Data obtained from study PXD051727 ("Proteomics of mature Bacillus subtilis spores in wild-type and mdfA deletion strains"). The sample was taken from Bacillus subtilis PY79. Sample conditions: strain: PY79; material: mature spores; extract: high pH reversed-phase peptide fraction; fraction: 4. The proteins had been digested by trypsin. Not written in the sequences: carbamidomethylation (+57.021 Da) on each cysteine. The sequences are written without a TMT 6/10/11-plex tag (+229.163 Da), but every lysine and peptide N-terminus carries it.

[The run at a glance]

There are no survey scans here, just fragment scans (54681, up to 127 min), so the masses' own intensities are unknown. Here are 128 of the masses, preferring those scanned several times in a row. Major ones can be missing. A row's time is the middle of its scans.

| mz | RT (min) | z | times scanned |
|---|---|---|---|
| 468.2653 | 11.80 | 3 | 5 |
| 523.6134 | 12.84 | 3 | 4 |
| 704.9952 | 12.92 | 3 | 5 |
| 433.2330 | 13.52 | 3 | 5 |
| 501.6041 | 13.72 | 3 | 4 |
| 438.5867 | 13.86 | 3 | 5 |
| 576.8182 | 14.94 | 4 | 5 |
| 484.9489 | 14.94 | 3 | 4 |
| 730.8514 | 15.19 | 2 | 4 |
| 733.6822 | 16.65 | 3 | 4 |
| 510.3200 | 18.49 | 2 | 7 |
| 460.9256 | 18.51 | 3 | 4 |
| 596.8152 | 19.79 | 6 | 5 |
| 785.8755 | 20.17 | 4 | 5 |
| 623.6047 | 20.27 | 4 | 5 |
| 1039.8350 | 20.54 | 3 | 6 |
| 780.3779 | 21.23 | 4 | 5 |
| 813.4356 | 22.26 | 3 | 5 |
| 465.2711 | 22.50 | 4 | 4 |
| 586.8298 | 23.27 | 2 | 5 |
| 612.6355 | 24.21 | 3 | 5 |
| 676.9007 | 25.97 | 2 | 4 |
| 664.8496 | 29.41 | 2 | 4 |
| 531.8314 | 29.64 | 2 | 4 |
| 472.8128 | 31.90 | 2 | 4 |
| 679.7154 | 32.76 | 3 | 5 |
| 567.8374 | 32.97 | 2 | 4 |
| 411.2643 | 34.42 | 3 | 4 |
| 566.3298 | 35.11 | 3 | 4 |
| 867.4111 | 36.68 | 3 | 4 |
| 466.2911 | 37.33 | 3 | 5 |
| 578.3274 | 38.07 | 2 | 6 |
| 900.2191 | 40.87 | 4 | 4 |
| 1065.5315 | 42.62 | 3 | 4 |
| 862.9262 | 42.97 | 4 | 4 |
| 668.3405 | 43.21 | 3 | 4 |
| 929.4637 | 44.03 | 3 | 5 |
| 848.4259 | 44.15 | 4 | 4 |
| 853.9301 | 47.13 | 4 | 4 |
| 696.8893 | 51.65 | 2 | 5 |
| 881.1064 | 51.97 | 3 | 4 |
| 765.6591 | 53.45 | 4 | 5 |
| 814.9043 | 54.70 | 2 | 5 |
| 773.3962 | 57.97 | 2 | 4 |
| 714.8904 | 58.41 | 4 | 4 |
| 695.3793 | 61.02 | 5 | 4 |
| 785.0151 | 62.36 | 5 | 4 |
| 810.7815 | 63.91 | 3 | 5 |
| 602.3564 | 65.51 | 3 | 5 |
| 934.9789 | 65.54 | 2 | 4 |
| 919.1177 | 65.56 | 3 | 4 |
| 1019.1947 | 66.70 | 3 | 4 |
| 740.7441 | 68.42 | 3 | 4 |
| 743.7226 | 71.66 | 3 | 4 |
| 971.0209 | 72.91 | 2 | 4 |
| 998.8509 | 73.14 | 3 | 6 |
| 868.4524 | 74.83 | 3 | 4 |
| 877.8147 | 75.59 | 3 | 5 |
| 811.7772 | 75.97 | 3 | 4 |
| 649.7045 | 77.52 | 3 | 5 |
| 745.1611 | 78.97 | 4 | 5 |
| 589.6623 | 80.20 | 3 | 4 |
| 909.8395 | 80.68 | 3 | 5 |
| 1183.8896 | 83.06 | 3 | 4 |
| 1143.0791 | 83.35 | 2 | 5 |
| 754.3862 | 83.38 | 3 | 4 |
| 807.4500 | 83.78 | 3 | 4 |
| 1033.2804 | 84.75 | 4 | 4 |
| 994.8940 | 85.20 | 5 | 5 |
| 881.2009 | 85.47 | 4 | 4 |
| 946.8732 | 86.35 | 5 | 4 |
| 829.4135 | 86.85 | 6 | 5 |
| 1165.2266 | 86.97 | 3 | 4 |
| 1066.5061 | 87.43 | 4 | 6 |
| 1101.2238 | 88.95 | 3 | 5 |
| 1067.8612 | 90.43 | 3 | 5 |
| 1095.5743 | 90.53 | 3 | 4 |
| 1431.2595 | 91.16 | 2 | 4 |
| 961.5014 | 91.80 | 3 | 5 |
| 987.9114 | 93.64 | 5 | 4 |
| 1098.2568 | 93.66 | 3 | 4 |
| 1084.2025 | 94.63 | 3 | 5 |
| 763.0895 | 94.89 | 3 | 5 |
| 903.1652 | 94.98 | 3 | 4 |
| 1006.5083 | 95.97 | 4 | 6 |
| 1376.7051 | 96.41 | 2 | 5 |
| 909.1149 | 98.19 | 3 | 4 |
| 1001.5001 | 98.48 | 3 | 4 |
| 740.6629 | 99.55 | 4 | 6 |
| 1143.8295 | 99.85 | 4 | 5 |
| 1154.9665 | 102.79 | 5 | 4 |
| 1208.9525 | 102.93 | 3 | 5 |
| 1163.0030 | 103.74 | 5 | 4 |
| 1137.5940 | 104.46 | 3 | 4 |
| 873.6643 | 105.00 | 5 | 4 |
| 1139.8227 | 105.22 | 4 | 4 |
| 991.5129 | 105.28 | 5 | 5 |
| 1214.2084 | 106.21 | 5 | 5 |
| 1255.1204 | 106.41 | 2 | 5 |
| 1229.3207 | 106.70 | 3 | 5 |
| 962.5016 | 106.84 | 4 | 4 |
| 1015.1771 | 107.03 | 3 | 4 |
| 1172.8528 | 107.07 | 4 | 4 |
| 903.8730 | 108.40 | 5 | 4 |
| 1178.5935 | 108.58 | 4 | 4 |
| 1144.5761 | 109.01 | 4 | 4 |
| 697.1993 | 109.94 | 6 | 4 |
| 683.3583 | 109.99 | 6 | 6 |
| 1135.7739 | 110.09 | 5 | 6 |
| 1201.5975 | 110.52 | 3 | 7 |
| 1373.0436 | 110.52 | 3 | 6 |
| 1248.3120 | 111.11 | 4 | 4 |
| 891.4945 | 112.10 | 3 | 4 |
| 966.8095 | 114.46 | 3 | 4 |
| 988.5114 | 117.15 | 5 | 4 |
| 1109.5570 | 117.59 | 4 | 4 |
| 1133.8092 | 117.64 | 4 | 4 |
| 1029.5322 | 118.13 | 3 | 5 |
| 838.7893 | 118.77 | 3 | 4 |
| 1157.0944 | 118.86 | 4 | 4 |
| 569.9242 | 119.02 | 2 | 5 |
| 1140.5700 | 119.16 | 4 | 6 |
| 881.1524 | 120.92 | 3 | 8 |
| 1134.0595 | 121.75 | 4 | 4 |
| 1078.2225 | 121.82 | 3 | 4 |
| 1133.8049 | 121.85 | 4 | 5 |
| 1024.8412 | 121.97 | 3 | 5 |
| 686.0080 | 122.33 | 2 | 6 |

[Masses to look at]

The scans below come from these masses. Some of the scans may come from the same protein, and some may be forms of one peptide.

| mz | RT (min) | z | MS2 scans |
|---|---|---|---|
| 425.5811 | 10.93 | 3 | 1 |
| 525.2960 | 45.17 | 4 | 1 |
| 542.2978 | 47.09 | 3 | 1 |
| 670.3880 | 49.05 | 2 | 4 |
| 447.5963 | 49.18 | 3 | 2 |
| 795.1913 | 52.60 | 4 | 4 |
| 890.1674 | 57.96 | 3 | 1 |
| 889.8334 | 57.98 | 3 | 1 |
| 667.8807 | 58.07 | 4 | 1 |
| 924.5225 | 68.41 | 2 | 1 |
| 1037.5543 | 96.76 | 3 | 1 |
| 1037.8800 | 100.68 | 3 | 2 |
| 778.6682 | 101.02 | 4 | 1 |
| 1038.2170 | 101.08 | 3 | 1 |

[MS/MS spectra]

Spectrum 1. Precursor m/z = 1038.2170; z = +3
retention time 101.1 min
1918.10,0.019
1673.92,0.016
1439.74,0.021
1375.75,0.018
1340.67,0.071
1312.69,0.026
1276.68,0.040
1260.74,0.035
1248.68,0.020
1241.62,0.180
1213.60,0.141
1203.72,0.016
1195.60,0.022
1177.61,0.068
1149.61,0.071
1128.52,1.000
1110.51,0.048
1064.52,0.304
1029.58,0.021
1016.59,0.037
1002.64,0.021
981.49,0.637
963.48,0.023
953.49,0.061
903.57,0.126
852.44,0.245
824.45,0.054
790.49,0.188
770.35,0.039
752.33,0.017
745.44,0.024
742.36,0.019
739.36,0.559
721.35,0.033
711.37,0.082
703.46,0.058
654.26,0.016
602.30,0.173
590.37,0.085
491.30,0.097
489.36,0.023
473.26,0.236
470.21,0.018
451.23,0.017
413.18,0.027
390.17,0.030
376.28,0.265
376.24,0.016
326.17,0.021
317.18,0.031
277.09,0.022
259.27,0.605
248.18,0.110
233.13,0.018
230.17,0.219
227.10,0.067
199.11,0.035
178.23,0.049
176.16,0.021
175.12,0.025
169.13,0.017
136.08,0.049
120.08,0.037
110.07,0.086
Best hit: AGN(+0.98)EHLEM(+15.99)IVVPEWGSNVISLVDK via the M+1 peak
Match confidence: high
Protein: Aldose 1-epimerase (galM, P39840)
Fragment ions:
y1 376.28
y2 491.30
y3 590.37
y4 703.46
y5 790.49
y6 903.57
y7 1002.64
y9 1203.72
y10 1260.74
b3 473.26
b4 602.30
b5 739.36
b6 852.44
b7 981.49
b8 1128.52
b9 1241.62
b10 1340.67
b11 1439.74
b5-H2O 721.35
b7-H2O 963.48
b8-CH4SO 1064.52
b8-H2O 1110.51
b9-CH4SO 1177.61
b10-CH4SO 1276.68
b11-CH4SO 1375.75
b11-H2O 2+ 711.37
a6 824.45
a7 953.49
a10 1312.69
internal PE-CO 199.11
internal PE 227.10
internal EM(+15.99) 277.09
internal VPE 326.17
internal LEM(+15.99) 390.17
internal PEW 413.18
internal PEWG 470.21
Imm-H 110.07
whole tag 230.17

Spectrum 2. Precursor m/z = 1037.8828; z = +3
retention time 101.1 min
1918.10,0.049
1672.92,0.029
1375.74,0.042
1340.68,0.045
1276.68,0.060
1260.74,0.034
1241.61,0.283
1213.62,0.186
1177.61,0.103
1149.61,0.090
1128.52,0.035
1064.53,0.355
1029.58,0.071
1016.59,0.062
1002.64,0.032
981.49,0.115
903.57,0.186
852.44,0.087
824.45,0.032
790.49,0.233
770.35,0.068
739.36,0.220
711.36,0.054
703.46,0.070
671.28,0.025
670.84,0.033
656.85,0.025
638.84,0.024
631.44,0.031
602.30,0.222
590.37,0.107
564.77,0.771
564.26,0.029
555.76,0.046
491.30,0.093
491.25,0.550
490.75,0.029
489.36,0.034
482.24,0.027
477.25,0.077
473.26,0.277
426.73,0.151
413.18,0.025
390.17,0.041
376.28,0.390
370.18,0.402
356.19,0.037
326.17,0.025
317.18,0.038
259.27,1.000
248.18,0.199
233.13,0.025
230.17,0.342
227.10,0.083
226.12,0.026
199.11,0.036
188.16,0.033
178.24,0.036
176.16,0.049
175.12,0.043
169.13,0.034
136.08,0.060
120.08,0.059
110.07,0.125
Best hit: AGNEHLEM(+15.99)NVVPEWGSNVISLVDK
Match confidence: very high
Protein: a variant or close relative of Aldose 1-epimerase (galM, P39840)
Fragment ions:
y1 376.28
y2 491.30
y3 590.37
y4 703.46
y5 790.49
y6 903.57
y7 1002.64
y10 1260.74
y13 1672.92
b7-NH3 2+ 482.24
b8-NH3 2+ 555.76
b11-H2O 2+ 711.36
Imm-H 110.07
whole tag 230.17

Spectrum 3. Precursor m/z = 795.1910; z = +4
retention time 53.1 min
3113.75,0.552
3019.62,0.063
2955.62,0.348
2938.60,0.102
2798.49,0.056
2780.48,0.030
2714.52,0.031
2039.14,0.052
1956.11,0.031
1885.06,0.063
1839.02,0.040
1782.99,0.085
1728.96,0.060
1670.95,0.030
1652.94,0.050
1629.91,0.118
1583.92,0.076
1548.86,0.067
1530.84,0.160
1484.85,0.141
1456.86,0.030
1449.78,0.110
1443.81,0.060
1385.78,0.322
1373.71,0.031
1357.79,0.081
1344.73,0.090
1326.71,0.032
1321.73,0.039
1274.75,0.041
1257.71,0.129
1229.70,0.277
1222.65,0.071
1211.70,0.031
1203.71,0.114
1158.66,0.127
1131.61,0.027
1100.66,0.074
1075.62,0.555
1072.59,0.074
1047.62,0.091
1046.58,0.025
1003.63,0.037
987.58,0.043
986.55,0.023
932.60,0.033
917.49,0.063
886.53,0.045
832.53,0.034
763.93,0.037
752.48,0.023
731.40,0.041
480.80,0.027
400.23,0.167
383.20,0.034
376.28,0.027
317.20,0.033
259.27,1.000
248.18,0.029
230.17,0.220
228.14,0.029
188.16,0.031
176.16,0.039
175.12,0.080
Best hit: STGKQDM(+15.99)VQVVSVDELTKEPQR
Match confidence: very high
Protein: Menaquinol:cytochrome c reductase iron-sulfur subunit (qcrA, A3F3A1)
Fragment ions:
y1 175.12
y3 400.23
y5 886.53
y6 987.58
y7 1100.66
y8 1229.70
y9 1344.73
y10 1443.81
y11 1530.84
y12 1629.91
y13 1728.96
y15 1956.11
b1 317.20
b4 832.53
b5 2+ 480.80
b6 1075.62
b7 1222.65
b8 1321.73
b9 1449.78
b10 1548.86
y3-NH3 383.20
y8-H2O 1211.70
y14-H2O 1839.02
y16-CH4SO 2039.14
b7-CH4SO 1158.66
b9-CH4SO 1385.78
b10-CH4SO 1484.85
b11-CH4SO 1583.92
b12-CH4SO 1670.95
b14-CH4SO 1885.06
b19-CH4SO 2714.52
a6 1047.62
whole tag 230.17

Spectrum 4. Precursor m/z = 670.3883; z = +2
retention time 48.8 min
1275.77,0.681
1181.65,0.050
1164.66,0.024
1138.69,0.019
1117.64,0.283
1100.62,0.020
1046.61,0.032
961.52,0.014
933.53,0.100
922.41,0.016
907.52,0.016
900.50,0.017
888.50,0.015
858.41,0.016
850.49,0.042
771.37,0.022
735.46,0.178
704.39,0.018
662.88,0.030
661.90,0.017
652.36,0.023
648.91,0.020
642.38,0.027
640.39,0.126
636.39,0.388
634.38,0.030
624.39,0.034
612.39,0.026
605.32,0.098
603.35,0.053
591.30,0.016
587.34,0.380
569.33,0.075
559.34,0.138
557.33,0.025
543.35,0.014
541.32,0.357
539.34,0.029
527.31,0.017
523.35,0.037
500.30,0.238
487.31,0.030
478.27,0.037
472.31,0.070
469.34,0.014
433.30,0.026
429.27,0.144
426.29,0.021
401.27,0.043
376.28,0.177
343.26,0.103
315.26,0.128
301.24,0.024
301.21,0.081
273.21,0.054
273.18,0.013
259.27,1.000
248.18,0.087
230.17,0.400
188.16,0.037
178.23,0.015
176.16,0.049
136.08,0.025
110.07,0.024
Best hit: LM(+15.99)DVPYK
Match confidence: very high
Protein: Aldose 1-epimerase (galM, P39840)
Fragment ions:
y1 376.28
y2 539.34
y3 636.39
y4 735.46
y5 850.49
b1 343.26
b3 605.32
b4 704.39
y6-CH4SO 933.53
b2-CH4SO 426.29
b3-CH4SO 541.32
b4-CH4SO 640.39
b6-CH4SO 900.50
a1 315.26
Imm-Y 136.08
whole tag 230.17

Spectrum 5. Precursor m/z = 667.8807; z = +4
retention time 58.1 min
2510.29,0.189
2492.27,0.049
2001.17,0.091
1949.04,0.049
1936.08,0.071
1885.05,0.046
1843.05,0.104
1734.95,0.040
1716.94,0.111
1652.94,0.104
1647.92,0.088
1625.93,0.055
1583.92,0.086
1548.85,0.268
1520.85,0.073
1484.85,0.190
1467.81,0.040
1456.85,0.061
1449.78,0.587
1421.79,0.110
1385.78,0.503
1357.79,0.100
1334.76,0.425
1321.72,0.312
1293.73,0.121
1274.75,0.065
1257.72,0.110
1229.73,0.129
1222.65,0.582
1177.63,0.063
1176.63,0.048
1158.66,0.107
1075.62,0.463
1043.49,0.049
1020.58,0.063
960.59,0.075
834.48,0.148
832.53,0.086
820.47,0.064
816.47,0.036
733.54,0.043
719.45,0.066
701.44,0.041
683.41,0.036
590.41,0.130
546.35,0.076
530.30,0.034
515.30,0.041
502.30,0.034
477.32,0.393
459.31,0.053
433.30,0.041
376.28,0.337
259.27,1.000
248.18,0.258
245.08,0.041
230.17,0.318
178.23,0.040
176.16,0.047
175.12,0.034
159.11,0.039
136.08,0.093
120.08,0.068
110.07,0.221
Best hit: STGKQDM(+15.99)VQVVSVDELTK via the M+1 peak
Match confidence: very high
Protein: Menaquinol:cytochrome c reductase iron-sulfur subunit (qcrA, A3F3A1)
Fragment ions:
y1 376.28
y2 477.32
y3 590.41
y4 719.45
y5 834.48
y7 1020.58
b4 832.53
b5 960.59
b6 1075.62
b7 1222.65
b8 1321.72
b9 1449.78
b10 1548.85
b11 1647.92
b12 1734.95
b14 1949.04
y2-H2O 459.31
y4-H2O 701.44
y5-H2O 816.47
b7-CH4SO 1158.66
b8-CH4SO 1257.72
b9-CH4SO 1385.78
b10-CH4SO 1484.85
b11-CH4SO 1583.92
b12-H2O 1716.94
b14-CH4SO 1885.05
a8 1293.73
a9 1421.79
a10 1520.85
internal DE 245.08
whole tag 230.17

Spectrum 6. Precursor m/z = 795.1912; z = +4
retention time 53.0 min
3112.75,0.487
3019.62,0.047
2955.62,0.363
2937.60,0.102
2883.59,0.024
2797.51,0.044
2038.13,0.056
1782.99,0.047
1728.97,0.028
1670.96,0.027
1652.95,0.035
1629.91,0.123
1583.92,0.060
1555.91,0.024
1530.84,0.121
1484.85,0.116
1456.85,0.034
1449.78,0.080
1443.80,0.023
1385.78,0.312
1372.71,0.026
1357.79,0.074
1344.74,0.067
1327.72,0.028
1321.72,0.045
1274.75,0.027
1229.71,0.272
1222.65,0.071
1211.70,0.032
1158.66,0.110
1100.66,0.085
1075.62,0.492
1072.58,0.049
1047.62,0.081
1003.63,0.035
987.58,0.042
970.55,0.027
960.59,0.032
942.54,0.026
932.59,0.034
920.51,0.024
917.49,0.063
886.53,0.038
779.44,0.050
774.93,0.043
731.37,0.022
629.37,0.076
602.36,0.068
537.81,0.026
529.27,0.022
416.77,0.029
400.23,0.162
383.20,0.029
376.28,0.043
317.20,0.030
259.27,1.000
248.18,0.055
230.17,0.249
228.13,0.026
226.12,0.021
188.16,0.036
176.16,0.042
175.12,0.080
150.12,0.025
The same precursor as scan 3 and at about the same time. Shared peaks include that scan's y6, y7, y8, y9, y10, y11, y12 and y13.
Best hit: STGKQDM(+15.99)VQVVSVDELTKEPQR
Match confidence: very high
Protein: Menaquinol:cytochrome c reductase iron-sulfur subunit (qcrA, A3F3A1)
Fragment ions:
y1 175.12
y3 400.23
y4 529.27
y5 886.53
y6 987.58
y7 1100.66
y8 1229.71
y9 1344.74
y10 1443.80
y11 1530.84
y12 1629.91
y13 1728.97
b1 317.20
b4 2+ 416.77
b5 960.59
b6 1075.62
b7 1222.65
b8 1321.72
b9 1449.78
b10 2+ 774.93
y3-NH3 383.20
y6-NH3 970.55
y8-H2O 1211.70
y14-NH3 2+ 920.51
b7-CH4SO 1158.66
b9-CH4SO 1385.78
b10-CH4SO 1484.85
b11-CH4SO 1583.92
b12-CH4SO 1670.96
a5 932.59
a6 1047.62
whole tag 230.17

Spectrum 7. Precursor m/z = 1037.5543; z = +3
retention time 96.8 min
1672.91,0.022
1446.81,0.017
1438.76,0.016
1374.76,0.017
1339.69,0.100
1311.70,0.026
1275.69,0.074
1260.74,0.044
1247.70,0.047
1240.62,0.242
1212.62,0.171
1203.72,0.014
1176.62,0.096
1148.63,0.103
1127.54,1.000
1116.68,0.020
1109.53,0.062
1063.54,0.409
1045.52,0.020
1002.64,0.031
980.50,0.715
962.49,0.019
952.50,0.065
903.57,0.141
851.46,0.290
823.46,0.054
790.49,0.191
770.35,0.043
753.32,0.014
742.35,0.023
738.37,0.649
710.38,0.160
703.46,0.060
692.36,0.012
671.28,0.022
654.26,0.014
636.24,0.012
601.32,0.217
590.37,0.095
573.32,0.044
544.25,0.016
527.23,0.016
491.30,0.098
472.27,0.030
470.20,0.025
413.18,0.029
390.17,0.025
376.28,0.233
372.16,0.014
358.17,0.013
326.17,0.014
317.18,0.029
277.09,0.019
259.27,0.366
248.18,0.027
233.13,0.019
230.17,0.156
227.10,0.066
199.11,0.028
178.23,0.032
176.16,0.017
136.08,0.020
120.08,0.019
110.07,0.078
Best hit: AGNEHLEM(+15.99)IVVPEWGSNVISLVDK
Match confidence: very high
Protein: Aldose 1-epimerase (galM, P39840)
Fragment ions:
y1 376.28
y2 491.30
y3 590.37
y4 703.46
y5 790.49
y6 903.57
y7 1002.64
y8 1116.68
y9 1203.72
y10 1260.74
y11 1446.81
y13 1672.91
b3 472.27
b4 601.32
b5 738.37
b6 851.46
b7 980.50
b8 1127.54
b9 1240.62
b10 1339.69
b11 1438.76
y21-NH3 2+ 1311.70
b7-H2O 962.49
b8-CH4SO 1063.54
b8-H2O 1109.53
b9-CH4SO 1176.62
b10-CH4SO 1275.69
b11-CH4SO 1374.76
a4 573.32
a5 710.38
a6 823.46
a7 952.50
a9 1212.62
internal PE-CO 199.11
internal PE 227.10
internal EM(+15.99) 277.09
internal VPE 326.17
internal GSNV 358.17
internal LEM(+15.99)-H2O 372.16
internal LEM(+15.99) 390.17
internal PEW 413.18
internal PEWG 470.20
internal HLEM(+15.99) 527.23
internal PEWGSN 671.28
Imm-H 110.07
whole tag 230.17

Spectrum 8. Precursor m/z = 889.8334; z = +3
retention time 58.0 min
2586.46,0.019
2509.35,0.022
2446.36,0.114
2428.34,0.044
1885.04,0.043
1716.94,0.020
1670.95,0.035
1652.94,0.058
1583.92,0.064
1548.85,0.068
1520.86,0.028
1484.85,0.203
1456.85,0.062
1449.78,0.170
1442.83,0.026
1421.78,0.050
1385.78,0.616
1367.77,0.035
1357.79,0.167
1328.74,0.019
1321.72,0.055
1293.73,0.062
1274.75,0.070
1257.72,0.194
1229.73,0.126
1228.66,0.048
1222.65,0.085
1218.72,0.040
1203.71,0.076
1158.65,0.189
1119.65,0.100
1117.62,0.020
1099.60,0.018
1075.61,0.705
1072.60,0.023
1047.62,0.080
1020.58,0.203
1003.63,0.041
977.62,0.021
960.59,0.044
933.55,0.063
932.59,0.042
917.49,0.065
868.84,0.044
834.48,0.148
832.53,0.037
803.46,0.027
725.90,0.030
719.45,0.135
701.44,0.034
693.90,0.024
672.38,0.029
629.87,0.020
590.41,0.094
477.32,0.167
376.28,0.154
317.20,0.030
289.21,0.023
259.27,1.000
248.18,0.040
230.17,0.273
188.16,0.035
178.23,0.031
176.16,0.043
Against scan 3, this peptide measures about 510.26 Da lighter. The peaks in common include scan 3's b1, b4, b6, b7, b8, b9 and b10. Shifted by that mass: scan 3's y5 to 376.28 (y1 here), y6 to 477.32 (y2 here), y7 to 590.41 (y3 here), y8 to 719.45 (y4 here), y9 to 834.48 (y5 here).
Best hit: STGKQDM(+15.99)VQVVSVDELTK
Match confidence: very high
Protein: Menaquinol:cytochrome c reductase iron-sulfur subunit (qcrA, A3F3A1)
Fragment ions:
y1 376.28
y2 477.32
y3 590.41
y4 719.45
y5 834.48
y6 933.55
y7 1020.58
y8 1119.65
y9 1218.72
b1 317.20
b4 832.53
b5 960.59
b6 1075.61
b7 1222.65
b8 1321.72
b9 1449.78
b10 1548.85
y4-H2O 701.44
b7-CH4SO 1158.65
b8-CH4SO 1257.72
b9-CH4SO 1385.78
b10-CH4SO 1484.85
b11-CH4SO 1583.92
b12-CH4SO 1670.95
b12-H2O 1716.94
b14-CH4SO 1885.04
a1 289.21
a5 932.59
a6 1047.62
a8 1293.73
a9 1421.78
a10 1520.86
whole tag 230.17

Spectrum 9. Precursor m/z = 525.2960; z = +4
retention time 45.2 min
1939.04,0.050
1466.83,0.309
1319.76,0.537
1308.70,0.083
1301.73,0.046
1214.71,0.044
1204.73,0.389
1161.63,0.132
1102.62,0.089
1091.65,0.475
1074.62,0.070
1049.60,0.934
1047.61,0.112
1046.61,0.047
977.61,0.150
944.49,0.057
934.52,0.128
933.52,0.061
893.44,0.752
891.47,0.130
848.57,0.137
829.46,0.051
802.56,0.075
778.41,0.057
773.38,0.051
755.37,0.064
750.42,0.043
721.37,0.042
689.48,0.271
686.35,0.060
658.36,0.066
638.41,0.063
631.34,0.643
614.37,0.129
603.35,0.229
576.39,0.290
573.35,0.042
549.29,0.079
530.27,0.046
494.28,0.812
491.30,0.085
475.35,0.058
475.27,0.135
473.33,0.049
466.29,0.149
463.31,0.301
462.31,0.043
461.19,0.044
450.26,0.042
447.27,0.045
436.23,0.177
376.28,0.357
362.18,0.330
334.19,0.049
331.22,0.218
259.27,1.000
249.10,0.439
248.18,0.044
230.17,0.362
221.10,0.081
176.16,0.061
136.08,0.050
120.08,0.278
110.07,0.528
Best hit: TYHFDINEKDK via the M+1 peak
Match confidence: very high
Protein: Aldose 1-epimerase (galM, P39840)
Fragment ions:
y1 376.28
y2 491.30
y3 848.57
y4 977.61
y5 1091.65
y6 1204.73
y7 1319.76
y8 1466.83
b1 331.22
b2 494.28
b3 631.34
b4 778.41
b5 893.44
y5-NH3 1074.62
a2 466.29
a3 603.35
a4 750.42
Imm-H 110.07
Imm-F 120.08
Imm-Y 136.08
whole tag 230.17

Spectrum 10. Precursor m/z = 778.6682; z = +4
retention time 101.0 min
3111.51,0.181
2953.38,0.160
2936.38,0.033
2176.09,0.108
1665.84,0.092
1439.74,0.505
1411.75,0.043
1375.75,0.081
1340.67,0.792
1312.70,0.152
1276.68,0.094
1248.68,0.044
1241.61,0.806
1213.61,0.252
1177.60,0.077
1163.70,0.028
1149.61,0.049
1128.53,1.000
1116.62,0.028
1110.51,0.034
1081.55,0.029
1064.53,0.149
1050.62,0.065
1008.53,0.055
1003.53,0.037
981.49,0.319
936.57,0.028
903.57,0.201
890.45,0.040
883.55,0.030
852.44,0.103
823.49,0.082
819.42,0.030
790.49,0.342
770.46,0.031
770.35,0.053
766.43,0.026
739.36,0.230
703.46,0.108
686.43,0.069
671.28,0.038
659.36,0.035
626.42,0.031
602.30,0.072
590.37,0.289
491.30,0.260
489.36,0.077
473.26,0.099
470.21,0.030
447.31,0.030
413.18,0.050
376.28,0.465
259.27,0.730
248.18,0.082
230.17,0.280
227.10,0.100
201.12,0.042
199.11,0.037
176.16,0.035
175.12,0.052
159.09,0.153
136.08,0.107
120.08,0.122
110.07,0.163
Relative to scan 7, the neutral mass is about 1.00 Da heavier. Shared peaks include that scan's y1, y2, y3, y4, y5 and y6. Shifted by that mass: scan 7's b5 to 739.36, b6 to 852.44, b7 to 981.49, b8 to 1128.53, b9 to 1241.61.
Best hit: AGN(+0.98)EHLEM(+15.99)IVVPEWGSNVISLVDK
Match confidence: high
Protein: Aldose 1-epimerase (galM, P39840)
Fragment ions:
y1 376.28
y2 491.30
y3 590.37
y4 703.46
y5 790.49
y6 903.57
b3 473.26
b4 602.30
b5 739.36
b6 852.44
b7 981.49
b8 1128.53
b9 1241.61
b10 1340.67
b11 1439.74
b13 1665.84
y4-NH3 686.43
b8-CH4SO 1064.53
b8-H2O 1110.51
b10-CH4SO 1276.68
b11-CH4SO 1375.75
a9 1213.61
a11 1411.75
internal PE-CO 199.11
internal IS 201.12
internal PE 227.10
internal PEW 413.18
internal PEWG 470.21
internal PEWGSN 671.28
Imm-H 110.07
Imm-W 159.09
whole tag 230.17

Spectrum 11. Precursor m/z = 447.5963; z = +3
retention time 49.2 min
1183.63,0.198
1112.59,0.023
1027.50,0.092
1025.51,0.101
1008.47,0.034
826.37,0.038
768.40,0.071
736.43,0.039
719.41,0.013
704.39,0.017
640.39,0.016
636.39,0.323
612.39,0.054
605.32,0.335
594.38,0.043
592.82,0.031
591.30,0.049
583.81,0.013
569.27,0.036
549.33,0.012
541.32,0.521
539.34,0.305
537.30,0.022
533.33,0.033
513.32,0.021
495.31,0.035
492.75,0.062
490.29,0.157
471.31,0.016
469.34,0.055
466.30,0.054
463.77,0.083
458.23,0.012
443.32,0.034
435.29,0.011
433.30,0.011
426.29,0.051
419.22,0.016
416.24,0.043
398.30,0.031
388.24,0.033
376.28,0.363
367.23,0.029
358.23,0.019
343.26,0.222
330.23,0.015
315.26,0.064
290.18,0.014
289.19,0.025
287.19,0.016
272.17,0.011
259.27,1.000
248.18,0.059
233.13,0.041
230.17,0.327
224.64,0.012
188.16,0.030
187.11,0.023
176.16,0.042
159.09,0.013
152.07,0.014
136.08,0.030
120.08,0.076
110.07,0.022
Best hit: LM(+15.99)DVPYK via the M+1 peak
Match confidence: very high
Protein: Aldose 1-epimerase (galM, P39840)
Fragment ions:
y1 376.28
y2 539.34
y3 636.39
b1 343.26
b2 490.29
b3 605.32
b4 704.39
b2-CH4SO 426.29
b3-CH4SO 541.32
b4-CH4SO 640.39
a1 315.26
Imm-Y 136.08
whole tag 230.17

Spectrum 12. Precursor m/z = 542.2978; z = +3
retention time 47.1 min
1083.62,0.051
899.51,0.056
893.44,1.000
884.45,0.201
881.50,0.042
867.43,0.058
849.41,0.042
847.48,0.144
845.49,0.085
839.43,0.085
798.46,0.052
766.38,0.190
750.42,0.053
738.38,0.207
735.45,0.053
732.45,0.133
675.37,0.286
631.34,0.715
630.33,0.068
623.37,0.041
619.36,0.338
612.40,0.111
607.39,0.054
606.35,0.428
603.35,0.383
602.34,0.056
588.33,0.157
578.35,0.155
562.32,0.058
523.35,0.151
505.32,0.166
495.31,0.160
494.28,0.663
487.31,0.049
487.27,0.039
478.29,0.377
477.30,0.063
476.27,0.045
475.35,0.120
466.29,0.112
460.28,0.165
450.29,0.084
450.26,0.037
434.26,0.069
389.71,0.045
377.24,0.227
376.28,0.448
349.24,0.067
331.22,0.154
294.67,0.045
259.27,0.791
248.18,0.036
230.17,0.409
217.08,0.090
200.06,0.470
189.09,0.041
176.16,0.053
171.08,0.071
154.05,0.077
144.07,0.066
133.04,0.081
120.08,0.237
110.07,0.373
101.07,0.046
Best hit: TYHFDINEK
Match confidence: very high
Protein: Aldose 1-epimerase (galM, P39840)
Fragment ions:
y1 376.28
y2 505.32
y3 619.36
y4 732.45
y5 847.48
b1 331.22
b2 494.28
b3 631.34
b4 2+ 389.71
b5 893.44
y2-H2O 487.31
y3-NH3 602.34
b2-H2O 476.27
a2 466.29
a3 603.35
Imm-H 110.07
Imm-F 120.08
whole tag 230.17

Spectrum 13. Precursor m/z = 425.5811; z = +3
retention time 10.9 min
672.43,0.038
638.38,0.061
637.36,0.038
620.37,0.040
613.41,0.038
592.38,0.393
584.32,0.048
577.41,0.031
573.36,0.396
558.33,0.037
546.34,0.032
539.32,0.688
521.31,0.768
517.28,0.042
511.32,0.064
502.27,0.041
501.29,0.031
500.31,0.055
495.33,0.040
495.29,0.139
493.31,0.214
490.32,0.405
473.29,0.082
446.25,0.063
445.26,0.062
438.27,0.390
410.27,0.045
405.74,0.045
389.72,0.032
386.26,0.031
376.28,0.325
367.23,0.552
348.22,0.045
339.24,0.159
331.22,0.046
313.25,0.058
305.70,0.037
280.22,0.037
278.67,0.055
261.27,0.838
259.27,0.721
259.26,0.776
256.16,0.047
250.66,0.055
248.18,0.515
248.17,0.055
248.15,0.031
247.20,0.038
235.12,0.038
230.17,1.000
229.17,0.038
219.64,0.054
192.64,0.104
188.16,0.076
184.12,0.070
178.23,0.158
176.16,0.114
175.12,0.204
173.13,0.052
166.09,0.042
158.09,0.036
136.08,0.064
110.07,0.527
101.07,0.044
Best hit: HATVM(+15.99)NK
Match confidence: very high
Protein: Aldose 1-epimerase (galM, P39840)
Fragment ions:
y1 376.28
y2 490.32
y3 637.36
b1 367.23
b1 2+ 184.12
b2 438.27
b2 2+ 219.64
b3 539.32
b4 638.38
y2-NH3 473.29
y3-CH4SO 573.36
y4-CH4SO 672.43
y6-NH3 2+ 446.25
b3-H2O 521.31
b4-H2O 620.37
a1 339.24
a2 410.27
a3 511.32
Imm-H 110.07
whole tag 230.17

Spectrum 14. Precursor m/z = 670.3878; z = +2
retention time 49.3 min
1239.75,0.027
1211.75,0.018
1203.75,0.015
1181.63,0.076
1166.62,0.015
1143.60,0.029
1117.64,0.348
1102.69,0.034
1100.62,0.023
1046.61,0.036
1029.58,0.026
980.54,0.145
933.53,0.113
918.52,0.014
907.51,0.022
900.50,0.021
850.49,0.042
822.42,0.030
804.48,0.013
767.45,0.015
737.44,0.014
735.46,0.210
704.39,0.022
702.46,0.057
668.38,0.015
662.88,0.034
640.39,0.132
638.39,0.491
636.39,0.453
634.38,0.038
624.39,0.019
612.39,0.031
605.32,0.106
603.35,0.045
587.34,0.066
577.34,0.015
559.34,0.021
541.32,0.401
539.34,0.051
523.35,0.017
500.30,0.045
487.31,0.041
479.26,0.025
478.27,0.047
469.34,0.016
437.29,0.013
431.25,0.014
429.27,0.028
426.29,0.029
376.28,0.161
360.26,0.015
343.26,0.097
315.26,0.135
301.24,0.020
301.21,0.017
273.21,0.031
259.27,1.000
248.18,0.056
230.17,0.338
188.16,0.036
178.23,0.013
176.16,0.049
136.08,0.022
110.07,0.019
Same precursor as scan 4. Recurring here: that scan's b1, b3, b4, y1, y2, y3, y4 and y5.
Best hit: LM(+15.99)DVPYK
Match confidence: very high
Protein: Aldose 1-epimerase (galM, P39840)
Fragment ions:
y1 376.28
y2 539.34
y3 636.39
y4 735.46
y5 850.49
b1 343.26
b3 605.32
b4 704.39
y6-CH4SO 933.53
b2-CH4SO 426.29
b3-CH4SO 541.32
b4-CH4SO 640.39
b5-CH4SO 737.44
b6-CH4SO 900.50
a1 315.26
parent-CH4SO 2+ 638.39
Imm-Y 136.08
whole tag 230.17

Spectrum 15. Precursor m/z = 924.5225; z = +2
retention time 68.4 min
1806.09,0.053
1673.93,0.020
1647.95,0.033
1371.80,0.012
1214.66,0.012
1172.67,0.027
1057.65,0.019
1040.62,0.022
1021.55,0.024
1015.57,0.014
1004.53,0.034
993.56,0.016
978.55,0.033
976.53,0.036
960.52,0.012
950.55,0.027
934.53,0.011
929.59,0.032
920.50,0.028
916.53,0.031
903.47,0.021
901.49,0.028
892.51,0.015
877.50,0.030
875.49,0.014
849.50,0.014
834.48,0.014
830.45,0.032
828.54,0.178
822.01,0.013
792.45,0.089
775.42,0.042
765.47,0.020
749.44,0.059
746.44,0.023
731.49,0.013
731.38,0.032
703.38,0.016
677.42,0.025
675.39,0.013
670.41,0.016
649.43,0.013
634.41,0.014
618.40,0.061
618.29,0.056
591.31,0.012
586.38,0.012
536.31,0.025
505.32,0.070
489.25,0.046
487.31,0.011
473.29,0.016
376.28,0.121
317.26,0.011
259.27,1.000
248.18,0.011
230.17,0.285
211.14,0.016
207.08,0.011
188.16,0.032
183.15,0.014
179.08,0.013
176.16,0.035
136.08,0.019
Best hit: SGDEIVALSPICK via the M+1 peak
Match confidence: high
Protein: Menaquinol:cytochrome c reductase iron-sulfur subunit (qcrA, A3F3A1)
Fragment ions:
y1 376.28
y2 536.31
y4 746.44
b3 489.25
b4 618.29
b5 731.38
b6 830.45
b7 901.49
a5 703.38
whole tag 230.17

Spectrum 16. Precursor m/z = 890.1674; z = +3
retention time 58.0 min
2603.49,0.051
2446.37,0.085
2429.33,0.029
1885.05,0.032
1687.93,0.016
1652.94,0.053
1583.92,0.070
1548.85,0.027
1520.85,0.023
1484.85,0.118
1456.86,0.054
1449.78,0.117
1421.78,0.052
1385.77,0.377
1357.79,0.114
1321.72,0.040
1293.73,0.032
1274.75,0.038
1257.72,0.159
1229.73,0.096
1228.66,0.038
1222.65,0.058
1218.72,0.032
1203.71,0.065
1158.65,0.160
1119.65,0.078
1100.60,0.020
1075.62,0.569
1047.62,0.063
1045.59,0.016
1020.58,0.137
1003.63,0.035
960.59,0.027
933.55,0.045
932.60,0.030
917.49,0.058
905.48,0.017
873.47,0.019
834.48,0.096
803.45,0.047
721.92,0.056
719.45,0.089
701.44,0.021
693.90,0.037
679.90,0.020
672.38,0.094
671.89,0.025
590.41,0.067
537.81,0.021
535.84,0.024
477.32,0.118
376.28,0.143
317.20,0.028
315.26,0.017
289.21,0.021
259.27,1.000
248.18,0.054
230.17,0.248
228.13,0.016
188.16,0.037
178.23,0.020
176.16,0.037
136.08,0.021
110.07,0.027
Best hit: STGKQDM(+15.99)VQVVSVDELTK via the M+1 peak
Match confidence: very high
Protein: Menaquinol:cytochrome c reductase iron-sulfur subunit (qcrA, A3F3A1)
Fragment ions:
y1 376.28
y2 477.32
y3 590.41
y4 719.45
y5 834.48
y6 933.55
y7 1020.58
y8 1119.65
y9 1218.72
b1 317.20
b5 960.59
b6 1075.62
b7 1222.65
b8 1321.72
b9 1449.78
b10 1548.85
y4-H2O 701.44
b7-CH4SO 1158.65
b8-CH4SO 1257.72
b10-CH4SO 1484.85
b11-CH4SO 1583.92
b14-CH4SO 1885.05
a1 289.21
a5 932.60
a6 1047.62
a8 1293.73
a9 1421.78
a10 1520.85
whole tag 230.17

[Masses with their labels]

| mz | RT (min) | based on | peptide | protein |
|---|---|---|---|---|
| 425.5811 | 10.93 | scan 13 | HATVM(+15.99)NK | galM |
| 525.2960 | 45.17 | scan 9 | TYHFDINEKDK via the M+1 peak | galM |
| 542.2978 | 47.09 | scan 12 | TYHFDINEK | galM |
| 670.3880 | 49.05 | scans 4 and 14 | LM(+15.99)DVPYK | galM |
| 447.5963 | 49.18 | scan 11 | LM(+15.99)DVPYK via the M+1 peak | galM |
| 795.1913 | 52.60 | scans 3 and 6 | STGKQDM(+15.99)VQVVSVDELTKEPQR | qcrA |
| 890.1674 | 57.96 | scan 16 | STGKQDM(+15.99)VQVVSVDELTK via the M+1 peak | qcrA |
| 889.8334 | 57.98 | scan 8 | STGKQDM(+15.99)VQVVSVDELTK | qcrA |
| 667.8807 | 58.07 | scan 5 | STGKQDM(+15.99)VQVVSVDELTK via the M+1 peak | qcrA |
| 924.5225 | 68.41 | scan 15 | SGDEIVALSPICK via the M+1 peak | qcrA |
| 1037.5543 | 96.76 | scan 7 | AGNEHLEM(+15.99)IVVPEWGSNVISLVDK | galM |
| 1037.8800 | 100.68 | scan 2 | AGNEHLEM(+15.99)NVVPEWGSNVISLVDK | a variant or close relative of galM |
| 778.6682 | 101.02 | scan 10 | AGN(+0.98)EHLEM(+15.99)IVVPEWGSNVISLVDK | galM |
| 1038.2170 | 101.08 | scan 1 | AGN(+0.98)EHLEM(+15.99)IVVPEWGSNVISLVDK via the M+1 peak | galM |

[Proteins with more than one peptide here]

- Scans 1, 2, 4, 7, 9, 10, 11, 12, 13 and 14: 6 peptides of Aldose 1-epimerase (galM, P39840) or of its close relatives.
- Scans 3, 5, 6, 8, 15 and 16: 3 peptides of Menaquinol:cytochrome c reductase iron-sulfur subunit (qcrA, A3F3A1). These scans cover residues 43-64 and 89-101 of its 167 residues.